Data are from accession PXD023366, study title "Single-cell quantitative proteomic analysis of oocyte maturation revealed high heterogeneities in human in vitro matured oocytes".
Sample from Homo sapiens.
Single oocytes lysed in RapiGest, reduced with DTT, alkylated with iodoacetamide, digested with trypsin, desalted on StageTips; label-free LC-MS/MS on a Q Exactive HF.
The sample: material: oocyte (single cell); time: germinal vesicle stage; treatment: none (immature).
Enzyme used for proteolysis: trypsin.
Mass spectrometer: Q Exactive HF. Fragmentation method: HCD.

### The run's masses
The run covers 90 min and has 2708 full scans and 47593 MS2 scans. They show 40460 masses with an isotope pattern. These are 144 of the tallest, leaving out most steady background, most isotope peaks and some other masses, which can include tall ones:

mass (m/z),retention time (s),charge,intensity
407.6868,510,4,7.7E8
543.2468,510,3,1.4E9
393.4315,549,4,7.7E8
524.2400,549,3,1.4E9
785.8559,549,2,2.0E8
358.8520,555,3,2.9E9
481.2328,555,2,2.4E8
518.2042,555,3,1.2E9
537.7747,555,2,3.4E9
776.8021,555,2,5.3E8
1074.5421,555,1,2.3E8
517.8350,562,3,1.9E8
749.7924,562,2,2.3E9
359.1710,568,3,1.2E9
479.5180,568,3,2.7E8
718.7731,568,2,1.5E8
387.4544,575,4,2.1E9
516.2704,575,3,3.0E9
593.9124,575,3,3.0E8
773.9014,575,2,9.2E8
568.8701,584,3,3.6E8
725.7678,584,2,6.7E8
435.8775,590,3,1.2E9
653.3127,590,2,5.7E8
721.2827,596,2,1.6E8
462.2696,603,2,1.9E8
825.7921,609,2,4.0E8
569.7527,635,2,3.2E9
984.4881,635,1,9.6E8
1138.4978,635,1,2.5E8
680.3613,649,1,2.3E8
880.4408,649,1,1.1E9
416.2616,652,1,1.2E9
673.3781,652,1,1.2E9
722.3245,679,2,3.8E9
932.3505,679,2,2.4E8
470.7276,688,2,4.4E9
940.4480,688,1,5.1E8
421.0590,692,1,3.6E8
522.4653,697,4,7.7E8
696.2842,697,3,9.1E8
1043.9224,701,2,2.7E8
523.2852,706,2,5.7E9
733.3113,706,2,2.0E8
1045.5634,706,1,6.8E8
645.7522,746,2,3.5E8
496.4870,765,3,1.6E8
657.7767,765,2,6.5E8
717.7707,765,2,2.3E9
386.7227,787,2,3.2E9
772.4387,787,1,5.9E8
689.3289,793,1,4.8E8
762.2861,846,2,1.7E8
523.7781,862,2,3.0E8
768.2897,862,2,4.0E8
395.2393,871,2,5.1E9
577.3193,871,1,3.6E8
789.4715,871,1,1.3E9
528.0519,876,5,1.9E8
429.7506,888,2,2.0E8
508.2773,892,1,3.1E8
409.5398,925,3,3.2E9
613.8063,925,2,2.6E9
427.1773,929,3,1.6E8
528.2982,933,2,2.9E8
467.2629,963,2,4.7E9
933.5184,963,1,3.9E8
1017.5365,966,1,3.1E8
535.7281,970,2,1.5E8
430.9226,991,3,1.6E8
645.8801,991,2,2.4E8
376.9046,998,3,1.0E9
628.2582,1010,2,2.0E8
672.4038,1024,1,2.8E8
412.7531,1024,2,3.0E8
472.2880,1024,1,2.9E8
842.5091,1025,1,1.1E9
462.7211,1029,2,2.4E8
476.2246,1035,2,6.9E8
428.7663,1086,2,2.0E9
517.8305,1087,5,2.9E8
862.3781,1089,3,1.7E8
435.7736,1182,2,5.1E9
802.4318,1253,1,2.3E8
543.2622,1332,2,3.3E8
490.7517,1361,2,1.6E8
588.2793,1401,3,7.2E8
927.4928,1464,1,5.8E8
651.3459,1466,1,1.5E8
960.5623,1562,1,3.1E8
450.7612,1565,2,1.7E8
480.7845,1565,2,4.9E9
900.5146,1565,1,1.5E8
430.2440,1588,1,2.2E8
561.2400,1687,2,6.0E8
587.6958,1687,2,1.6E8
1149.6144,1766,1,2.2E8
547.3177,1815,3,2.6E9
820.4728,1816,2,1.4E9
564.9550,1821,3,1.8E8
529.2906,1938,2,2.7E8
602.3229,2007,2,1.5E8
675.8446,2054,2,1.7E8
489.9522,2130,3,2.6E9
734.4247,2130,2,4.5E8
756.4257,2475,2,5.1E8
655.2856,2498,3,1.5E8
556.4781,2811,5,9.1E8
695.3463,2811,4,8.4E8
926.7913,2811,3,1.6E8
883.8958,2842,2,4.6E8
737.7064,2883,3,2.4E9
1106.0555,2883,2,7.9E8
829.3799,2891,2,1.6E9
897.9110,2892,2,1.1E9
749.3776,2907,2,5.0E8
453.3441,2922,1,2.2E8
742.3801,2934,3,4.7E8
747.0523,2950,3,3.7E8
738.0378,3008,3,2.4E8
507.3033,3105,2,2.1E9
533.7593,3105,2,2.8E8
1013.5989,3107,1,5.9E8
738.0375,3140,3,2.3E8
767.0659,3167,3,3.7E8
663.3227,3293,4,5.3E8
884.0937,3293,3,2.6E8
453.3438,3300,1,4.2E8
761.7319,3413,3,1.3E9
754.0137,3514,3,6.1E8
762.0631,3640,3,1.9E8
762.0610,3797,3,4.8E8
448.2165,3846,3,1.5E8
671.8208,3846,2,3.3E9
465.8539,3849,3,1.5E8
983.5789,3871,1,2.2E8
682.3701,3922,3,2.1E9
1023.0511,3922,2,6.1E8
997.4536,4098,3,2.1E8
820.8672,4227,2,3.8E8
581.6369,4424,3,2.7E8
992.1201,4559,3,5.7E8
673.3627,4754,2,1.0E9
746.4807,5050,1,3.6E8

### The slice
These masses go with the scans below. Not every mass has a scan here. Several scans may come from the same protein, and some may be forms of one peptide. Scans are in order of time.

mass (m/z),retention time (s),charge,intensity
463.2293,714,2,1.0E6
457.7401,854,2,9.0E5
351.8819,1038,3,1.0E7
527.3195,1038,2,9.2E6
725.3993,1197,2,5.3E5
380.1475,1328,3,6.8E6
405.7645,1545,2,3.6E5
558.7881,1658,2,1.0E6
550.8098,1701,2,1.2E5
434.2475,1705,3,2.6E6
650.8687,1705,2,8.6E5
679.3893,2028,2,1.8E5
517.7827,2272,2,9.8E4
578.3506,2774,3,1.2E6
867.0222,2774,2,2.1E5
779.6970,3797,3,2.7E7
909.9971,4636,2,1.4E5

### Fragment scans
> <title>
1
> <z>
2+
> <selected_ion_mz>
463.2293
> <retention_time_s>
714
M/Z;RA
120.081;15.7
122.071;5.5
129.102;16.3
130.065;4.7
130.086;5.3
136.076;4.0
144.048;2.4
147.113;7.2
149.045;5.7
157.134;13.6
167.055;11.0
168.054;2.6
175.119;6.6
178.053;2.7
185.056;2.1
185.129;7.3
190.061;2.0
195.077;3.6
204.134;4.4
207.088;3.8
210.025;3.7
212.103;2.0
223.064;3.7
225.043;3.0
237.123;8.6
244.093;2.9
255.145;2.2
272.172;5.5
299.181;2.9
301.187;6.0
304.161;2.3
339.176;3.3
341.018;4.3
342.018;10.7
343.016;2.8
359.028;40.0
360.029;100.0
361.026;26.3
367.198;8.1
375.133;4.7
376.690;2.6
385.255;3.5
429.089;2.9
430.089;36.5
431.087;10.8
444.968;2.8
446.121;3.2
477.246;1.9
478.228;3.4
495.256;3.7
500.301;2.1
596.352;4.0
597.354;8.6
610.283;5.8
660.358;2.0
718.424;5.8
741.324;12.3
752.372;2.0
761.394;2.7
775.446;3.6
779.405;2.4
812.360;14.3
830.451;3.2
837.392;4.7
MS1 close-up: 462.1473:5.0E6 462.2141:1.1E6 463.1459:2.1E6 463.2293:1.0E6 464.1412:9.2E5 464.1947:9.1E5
Ranked matches:
1. IAMDQYGK [0.99]
Labelled peaks:
147.11 y1 +K
204.13 y2 +G
367.20 y3 +Y
495.26 y4 +Q
610.28 y5 +D
741.32 y6 +M
812.36 y7 +A
185.13 b2 +IA
129.10 y1-H2O
130.09 y1-NH3
477.25 y4-H2O
478.23 y4-NH3
157.13 a2
136.08 immonium Y

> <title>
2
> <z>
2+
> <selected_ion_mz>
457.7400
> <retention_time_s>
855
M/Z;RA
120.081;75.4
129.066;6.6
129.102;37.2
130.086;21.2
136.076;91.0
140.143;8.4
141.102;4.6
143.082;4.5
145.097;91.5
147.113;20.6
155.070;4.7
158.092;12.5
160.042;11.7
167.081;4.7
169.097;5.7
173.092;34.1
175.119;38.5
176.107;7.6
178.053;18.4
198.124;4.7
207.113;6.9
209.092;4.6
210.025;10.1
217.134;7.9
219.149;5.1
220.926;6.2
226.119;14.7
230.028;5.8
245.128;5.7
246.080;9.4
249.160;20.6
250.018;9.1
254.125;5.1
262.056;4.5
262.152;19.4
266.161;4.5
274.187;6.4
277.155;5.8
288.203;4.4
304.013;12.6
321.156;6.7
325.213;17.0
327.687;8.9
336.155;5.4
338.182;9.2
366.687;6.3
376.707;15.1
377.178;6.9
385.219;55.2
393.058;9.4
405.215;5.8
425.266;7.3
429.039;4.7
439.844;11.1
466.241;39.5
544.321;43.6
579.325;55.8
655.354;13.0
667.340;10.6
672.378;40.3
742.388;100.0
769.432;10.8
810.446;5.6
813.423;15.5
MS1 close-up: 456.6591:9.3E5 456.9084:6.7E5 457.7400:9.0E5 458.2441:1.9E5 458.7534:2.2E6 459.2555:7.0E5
Ranked matches:
1. TAYLQYR [0.99]
Labelled peaks:
175.12 y1 +R
338.18 y2 +Y
466.24 y3 +Q
579.33 y4 +L
742.39 y5 +Y
813.42 y6 +A
173.09 b2 +TA
336.16 b3 +Y
158.09 y1-NH3
321.16 y2-NH3
145.10 a2
249.16 int. YL-CO
277.16 int. YL
405.22 int. YLQ
136.08 immonium Y

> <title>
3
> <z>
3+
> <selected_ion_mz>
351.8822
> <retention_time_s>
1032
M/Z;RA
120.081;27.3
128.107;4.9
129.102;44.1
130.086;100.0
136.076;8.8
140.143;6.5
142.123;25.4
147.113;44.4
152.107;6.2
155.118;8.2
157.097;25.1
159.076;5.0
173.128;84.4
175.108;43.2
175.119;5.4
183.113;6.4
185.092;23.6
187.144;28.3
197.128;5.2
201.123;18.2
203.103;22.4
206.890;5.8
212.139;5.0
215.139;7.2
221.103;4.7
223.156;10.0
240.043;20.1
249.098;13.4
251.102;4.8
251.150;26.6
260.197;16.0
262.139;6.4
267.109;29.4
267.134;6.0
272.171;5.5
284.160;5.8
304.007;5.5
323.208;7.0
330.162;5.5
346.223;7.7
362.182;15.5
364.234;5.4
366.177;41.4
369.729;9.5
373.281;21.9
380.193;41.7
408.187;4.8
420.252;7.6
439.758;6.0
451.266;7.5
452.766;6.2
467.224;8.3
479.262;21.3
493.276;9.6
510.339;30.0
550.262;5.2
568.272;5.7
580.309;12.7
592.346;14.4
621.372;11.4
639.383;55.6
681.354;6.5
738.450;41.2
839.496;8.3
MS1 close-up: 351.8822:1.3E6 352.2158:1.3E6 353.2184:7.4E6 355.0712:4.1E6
Ranked matches:
1. ITTVEHLLK [0.99]
Labelled peaks:
147.11 y1 +K
260.20 y2 +L
373.28 y3 +L
187.14 y3(2+)
510.34 y4 +H
639.38 y5 +E
738.45 y6 +V
369.73 y6(2+)
839.50 y7 +T
420.25 y7(2+)
215.14 b2 +IT
681.35 b6
129.10 y1-H2O
130.09 y1-NH3
621.37 y5-H2O
197.13 b2-H2O
362.18 int. EHL-H2O
364.23 int. HLL
366.18 int. VEH
380.19 int. EHL
467.22 int. TVEH
479.26 int. VEHL
493.28 int. EHLL

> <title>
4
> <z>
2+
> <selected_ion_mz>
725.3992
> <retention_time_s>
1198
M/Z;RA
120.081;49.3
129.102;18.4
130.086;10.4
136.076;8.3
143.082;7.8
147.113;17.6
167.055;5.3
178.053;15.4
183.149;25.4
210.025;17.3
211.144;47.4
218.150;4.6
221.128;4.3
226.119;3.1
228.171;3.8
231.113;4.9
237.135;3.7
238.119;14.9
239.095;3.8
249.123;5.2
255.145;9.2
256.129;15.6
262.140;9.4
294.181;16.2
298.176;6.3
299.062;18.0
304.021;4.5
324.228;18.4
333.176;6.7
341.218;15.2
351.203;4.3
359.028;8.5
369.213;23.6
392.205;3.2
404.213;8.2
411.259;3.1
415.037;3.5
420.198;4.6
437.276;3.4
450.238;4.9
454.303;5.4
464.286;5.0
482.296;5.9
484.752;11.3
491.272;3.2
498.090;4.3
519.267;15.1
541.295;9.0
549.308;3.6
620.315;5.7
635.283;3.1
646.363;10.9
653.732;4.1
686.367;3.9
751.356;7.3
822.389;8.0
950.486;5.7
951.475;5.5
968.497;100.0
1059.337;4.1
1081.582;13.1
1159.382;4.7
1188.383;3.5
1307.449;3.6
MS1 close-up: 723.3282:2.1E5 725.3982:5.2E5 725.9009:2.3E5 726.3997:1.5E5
Ranked matches:
1. ASPLLPANHVTMAK [0.99]
Labelled peaks:
147.11 y1 +K
218.15 y2 +A
450.24 y4 +TM
549.31 y5 +V
686.37 y6 +H
968.50 y9 +PAN
484.75 y9(2+)
1081.58 y10 +L
541.30 y10(2+)
646.36 y12(2+) +PL
256.13 b3 +ASP
369.21 b4 +L
482.30 b5 +L
129.10 y1-H2O
130.09 y1-NH3
950.49 y9-H2O
951.48 y9-NH3
238.12 b3-H2O
351.20 b4-H2O
464.29 b5-H2O
341.22 a4
454.30 a5
298.18 int. SPL
324.23 int. PLL
411.26 int. SPLL
420.20 int. PANH
519.27 int. PANHV
620.32 int. PANHVT

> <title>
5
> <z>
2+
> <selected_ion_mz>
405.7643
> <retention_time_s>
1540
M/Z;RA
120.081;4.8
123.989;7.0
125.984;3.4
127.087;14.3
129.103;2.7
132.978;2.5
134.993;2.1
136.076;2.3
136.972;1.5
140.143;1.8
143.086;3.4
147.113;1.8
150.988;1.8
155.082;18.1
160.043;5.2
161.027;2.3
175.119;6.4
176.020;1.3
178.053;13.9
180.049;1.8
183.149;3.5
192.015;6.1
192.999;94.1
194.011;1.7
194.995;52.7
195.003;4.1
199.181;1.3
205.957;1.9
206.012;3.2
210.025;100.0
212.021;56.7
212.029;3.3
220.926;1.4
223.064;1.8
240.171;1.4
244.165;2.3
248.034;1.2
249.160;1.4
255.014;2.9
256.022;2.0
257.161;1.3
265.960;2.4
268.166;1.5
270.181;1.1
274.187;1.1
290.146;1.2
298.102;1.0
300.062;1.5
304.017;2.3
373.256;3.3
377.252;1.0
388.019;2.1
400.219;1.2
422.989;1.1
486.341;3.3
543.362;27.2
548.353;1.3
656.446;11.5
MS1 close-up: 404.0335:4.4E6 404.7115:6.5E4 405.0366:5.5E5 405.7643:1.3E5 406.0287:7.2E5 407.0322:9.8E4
Ranked matches:
1. GPIGLVVR [0.99]
Labelled peaks:
175.12 y1 +R
274.19 y2 +V
373.26 y3 +V
486.34 y4 +L
543.36 y5 +G
656.45 y6 +I
377.25 y7(2+) +P
155.08 b2 +GP
268.17 b3 +I
257.16 y2-NH3
127.09 a2
240.17 a3

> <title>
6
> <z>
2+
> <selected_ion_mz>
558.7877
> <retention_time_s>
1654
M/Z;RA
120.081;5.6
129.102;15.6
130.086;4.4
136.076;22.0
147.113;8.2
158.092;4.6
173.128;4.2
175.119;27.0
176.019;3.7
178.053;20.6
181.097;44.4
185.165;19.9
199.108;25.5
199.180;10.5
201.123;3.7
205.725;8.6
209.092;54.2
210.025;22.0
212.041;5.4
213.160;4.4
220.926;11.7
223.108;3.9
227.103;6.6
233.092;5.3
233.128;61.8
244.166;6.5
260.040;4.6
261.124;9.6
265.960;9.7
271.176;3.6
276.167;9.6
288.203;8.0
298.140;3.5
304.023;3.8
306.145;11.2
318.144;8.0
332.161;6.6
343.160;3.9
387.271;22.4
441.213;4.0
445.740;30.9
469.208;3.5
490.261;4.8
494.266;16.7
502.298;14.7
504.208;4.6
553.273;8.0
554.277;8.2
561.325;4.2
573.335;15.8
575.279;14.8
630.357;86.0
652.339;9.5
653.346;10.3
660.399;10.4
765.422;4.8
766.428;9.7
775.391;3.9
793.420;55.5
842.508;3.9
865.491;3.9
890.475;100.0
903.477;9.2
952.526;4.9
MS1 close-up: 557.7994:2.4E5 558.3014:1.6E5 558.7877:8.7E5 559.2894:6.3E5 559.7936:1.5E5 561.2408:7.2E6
Ranked matches:
1. EPPYGADVLR [0.99]
Labelled peaks:
175.12 y1 +R
288.20 y2 +L
387.27 y3 +V
502.30 y4 +D
573.34 y5 +A
630.36 y6 +G
793.42 y7 +Y
890.48 y8 +P
445.74 y8(2+)
494.27 y9(2+) +P
227.10 b2 +EP
158.09 y1-NH3
271.18 y2-NH3
209.09 b2-H2O
306.15 b3-H2O
469.21 b4-H2O
199.11 a2
185.17 int. VL-CO
213.16 int. VL
233.13 int. PY-CO
261.12 int. PY
318.14 int. PYG
343.16 int. GADV
504.21 int. PYGAD
136.08 immonium Y

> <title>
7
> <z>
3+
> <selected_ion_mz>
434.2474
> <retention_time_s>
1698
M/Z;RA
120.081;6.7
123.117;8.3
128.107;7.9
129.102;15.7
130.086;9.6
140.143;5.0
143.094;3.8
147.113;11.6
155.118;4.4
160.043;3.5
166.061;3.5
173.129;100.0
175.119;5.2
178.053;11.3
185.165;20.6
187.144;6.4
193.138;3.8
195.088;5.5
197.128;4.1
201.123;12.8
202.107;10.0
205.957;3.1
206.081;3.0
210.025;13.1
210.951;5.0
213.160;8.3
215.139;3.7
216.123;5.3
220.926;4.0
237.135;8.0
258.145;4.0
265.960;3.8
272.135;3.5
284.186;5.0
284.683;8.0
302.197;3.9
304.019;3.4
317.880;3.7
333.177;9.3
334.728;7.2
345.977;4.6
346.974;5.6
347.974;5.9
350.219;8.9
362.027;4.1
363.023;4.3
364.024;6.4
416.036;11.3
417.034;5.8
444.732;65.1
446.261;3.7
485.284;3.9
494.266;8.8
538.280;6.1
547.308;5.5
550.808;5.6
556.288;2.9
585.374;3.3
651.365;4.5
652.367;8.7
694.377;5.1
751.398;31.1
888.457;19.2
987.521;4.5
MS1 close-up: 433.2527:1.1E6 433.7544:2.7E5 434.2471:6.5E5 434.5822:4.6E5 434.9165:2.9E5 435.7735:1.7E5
Ranked matches:
1. TVIVHGFTLGEK [0.99]
Labelled peaks:
147.11 y1 +K
333.18 y3 +GE
446.26 y4 +L
547.31 y5 +T
694.38 y6 +F
751.40 y7 +G
888.46 y8 +H
444.73 y8(2+)
987.52 y9 +V
494.27 y9(2+)
550.81 y10(2+) +I
201.12 b2 +TV
129.10 y1-H2O
130.09 y1-NH3
258.15 y2-H2O
173.13 a2
185.17 int. VI-CO
187.14 int. TL-CO
195.09 int. HG
197.13 int. TL-H2O
213.16 int. VI
215.14 int. TL
237.14 int. VH
350.22 int. IVH
120.08 immonium F

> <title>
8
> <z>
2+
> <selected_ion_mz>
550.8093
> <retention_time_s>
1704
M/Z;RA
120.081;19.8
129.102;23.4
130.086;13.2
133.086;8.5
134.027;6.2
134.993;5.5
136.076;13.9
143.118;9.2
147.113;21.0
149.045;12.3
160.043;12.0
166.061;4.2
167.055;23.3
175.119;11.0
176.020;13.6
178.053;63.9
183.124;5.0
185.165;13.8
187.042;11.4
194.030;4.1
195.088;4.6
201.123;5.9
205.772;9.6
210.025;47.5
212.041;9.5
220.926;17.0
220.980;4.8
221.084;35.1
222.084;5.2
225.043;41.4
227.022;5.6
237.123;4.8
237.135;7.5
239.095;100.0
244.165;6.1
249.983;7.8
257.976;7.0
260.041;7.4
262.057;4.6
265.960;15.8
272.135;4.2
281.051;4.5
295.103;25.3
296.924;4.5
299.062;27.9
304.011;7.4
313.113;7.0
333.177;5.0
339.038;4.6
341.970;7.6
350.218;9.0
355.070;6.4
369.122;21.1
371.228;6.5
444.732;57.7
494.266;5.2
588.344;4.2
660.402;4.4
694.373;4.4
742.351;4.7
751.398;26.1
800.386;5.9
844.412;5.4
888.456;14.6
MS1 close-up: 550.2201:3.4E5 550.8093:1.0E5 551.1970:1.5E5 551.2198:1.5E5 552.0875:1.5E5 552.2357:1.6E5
Against scan 7, the neutral mass is about 200.12 Da lighter. Recurring here: scan 7's y1, y3, y6, y7, y8, y8(2+) and y9(2+).
Ranked matches:
1. IVHGFTLGEK [0.99]
Labelled peaks:
147.11 y1 +K
333.18 y3 +GE
694.37 y6 +FTL
751.40 y7 +G
888.46 y8 +H
444.73 y8(2+)
494.27 y9(2+) +V
350.22 b3 +IVH
129.10 y1-H2O
130.09 y1-NH3
185.17 a2
120.08 immonium F

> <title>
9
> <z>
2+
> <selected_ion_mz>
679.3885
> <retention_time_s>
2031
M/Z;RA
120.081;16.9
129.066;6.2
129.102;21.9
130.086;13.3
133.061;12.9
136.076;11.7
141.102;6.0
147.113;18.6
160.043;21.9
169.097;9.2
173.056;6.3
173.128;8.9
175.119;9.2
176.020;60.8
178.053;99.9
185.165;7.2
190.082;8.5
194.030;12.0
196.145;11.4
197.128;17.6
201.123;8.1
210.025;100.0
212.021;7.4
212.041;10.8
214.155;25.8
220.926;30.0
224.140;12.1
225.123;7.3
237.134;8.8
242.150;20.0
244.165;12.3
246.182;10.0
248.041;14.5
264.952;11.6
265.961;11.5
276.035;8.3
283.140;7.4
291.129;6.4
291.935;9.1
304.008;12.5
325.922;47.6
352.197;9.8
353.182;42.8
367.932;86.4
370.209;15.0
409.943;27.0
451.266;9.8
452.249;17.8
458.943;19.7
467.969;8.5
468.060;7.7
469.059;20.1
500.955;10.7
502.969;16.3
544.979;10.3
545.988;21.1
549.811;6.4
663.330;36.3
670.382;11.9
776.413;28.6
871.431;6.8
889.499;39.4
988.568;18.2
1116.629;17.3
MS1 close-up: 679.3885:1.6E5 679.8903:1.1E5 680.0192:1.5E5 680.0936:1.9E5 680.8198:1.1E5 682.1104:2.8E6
Ranked matches:
1. QLQVLISSNEVK [0.99]
Labelled peaks:
147.11 y1 +K
246.18 y2 +V
663.33 y6
776.41 y7 +I
889.50 y8 +L
988.57 y9 +V
1116.63 y10 +Q
242.15 b2 +QL
370.21 b3 +Q
129.10 y1-H2O
130.09 y1-NH3
549.81 y10-H2O(2+)
224.14 b2-H2O
225.12 b2-NH3
352.20 b3-H2O
353.18 b3-NH3
451.27 b4-H2O
452.25 b4-NH3
214.16 a2
670.38 precursor-H2O(2+)

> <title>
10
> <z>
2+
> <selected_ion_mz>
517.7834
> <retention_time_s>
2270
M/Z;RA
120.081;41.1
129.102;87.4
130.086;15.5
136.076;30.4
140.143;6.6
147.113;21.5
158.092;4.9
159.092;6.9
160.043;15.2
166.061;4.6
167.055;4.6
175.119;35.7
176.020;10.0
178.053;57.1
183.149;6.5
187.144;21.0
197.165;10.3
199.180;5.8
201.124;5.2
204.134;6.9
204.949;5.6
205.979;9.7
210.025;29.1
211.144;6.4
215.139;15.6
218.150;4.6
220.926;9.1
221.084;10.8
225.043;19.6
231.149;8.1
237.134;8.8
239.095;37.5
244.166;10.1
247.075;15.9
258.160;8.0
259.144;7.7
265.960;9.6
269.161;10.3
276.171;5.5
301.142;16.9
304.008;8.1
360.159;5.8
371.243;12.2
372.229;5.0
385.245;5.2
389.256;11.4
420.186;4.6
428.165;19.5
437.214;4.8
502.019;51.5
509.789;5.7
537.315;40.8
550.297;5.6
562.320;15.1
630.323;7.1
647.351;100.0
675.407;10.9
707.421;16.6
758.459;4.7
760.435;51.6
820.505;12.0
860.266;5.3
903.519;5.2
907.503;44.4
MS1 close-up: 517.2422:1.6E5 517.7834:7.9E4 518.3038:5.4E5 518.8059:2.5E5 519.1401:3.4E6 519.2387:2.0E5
Ranked matches:
1. MDIISGTLGK [0.90]
Labelled peaks:
147.11 y1 +K
204.13 y2 +G
562.32 y6
675.41 y7 +I
903.52 y9 +DI
247.08 b2 +MD
360.16 b3 +I
129.10 y1-H2O
130.09 y1-NH3
Likely co-fragmented peptide: KFLPLFDR/2 at m/z 518.30, with y1 175.12, b2 276.17, b3 389.26, y3 437.21, y4 550.30, y5 647.35, y6 760.44, y7 907.50

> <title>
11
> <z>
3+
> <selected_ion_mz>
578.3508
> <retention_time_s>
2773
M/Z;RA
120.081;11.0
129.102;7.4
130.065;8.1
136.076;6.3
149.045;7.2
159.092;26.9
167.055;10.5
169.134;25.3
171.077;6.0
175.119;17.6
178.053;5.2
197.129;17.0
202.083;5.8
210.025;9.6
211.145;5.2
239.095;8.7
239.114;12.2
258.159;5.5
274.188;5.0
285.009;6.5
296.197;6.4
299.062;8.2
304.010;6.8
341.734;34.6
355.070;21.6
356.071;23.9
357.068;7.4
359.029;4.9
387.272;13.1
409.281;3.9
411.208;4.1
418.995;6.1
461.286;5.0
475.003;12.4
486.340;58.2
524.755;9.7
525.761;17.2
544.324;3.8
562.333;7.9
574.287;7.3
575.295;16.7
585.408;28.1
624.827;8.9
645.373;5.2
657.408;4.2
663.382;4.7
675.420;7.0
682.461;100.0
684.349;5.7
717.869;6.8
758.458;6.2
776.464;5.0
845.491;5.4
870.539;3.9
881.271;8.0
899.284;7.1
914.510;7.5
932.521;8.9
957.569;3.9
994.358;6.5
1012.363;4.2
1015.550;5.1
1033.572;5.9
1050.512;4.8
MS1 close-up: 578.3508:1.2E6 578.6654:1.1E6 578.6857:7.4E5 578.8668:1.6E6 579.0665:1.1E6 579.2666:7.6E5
Ranked matches:
1. LPLHTLTSSTPVVLVR [0.99]
Labelled peaks:
175.12 y1 +R
274.19 y2 +V
387.27 y3 +L
486.34 y4 +V
585.41 y5 +V
682.46 y6 +P
341.73 y6(2+)
870.54 y8 +ST
957.57 y9 +S
211.15 b2 +LP
461.29 b4 +LH
562.33 b5 +T
675.42 b6 +L
776.46 b7 +T
544.32 b5-H2O
657.41 b6-H2O
758.46 b7-H2O
845.49 b8-H2O
932.52 b9-H2O
1033.57 b10-H2O
169.13 int. PV-CO
197.13 int. PV
239.11 int. HT
296.20 int. PVV
409.28 int. PVVL
663.38 int. PLHTLT

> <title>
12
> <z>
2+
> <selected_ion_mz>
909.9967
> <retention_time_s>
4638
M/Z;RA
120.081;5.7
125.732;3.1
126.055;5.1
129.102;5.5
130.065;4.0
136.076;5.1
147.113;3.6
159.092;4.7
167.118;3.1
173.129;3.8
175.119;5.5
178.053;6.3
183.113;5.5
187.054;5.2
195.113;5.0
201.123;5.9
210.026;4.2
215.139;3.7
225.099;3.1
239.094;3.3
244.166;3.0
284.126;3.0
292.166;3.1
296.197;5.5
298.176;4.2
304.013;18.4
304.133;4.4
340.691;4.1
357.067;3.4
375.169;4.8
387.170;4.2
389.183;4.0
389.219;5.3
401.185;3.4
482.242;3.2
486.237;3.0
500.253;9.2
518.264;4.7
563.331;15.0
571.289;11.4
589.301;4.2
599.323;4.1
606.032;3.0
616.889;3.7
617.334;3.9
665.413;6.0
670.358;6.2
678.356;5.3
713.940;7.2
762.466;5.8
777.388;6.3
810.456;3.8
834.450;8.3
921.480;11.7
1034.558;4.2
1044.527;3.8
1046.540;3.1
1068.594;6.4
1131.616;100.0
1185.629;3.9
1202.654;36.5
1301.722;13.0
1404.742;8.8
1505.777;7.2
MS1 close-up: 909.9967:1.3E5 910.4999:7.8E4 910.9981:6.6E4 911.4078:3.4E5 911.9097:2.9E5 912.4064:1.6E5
Ranked matches:
1. VTLTCVAPLSGVDFQLR [0.99]
Labelled peaks:
175.12 y1 +R
563.33 y4 +FQL
678.36 y5 +D
834.45 y7 +GV
921.48 y8 +S
1034.56 y9 +L
1131.62 y10 +P
1202.65 y11 +A
1301.72 y12 +V
1404.74 y13 +C
1505.78 y14 +T
201.12 b2 +VT
518.26 b5 +LTC
617.33 b6 +V
1185.63 y11-NH3
183.11 b2-H2O
296.20 b3-H2O
500.25 b5-H2O
599.32 b6-H2O
670.36 b7-H2O
173.13 a2
215.14 int. TL
298.18 int. PLS
304.13 int. TCV
375.17 int. TCVA
389.22 int. FQL
120.08 immonium F

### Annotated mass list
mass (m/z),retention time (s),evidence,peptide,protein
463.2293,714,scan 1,IAMDQYGK,DNAJC13
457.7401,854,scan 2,TAYLQYR,CRAT
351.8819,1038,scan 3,ITTVEHLLK,GDF9
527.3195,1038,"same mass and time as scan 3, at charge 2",ITTVEHLLK,GDF9
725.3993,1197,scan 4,ASPLLPANHVTMAK,IARS2
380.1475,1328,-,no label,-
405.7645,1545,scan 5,GPIGLVVR,TGM7
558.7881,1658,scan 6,EPPYGADVLR,IARS2
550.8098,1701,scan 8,IVHGFTLGEK,IARS2
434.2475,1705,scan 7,TVIVHGFTLGEK,IARS2
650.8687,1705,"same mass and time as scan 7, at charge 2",TVIVHGFTLGEK,IARS2
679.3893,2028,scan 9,QLQVLISSNEVK,TGM7
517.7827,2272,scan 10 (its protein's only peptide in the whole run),MDIISGTLGK,ALAS1 (rests on one peptide)
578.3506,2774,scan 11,LPLHTLTSSTPVVLVR,TMEM11
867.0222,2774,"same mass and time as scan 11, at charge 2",LPLHTLTSSTPVVLVR,TMEM11
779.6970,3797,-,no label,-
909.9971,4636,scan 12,VTLTCVAPLSGVDFQLR,A1BG

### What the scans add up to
- Scans 4, 6, 7 and 8: 4 peptides of Isoleucine--tRNA ligase, mitochondrial (IARS2, Q9NSE4). These scans cover residues 373-386, 650-661 and 688-697 of its 1012 residues.
- Scans 5 and 9: 2 peptides of Protein-glutamine gamma-glutamyltransferase Z (TGM7, Q96PF1). These scans cover residues 523-530 and 683-694 of its 710 residues.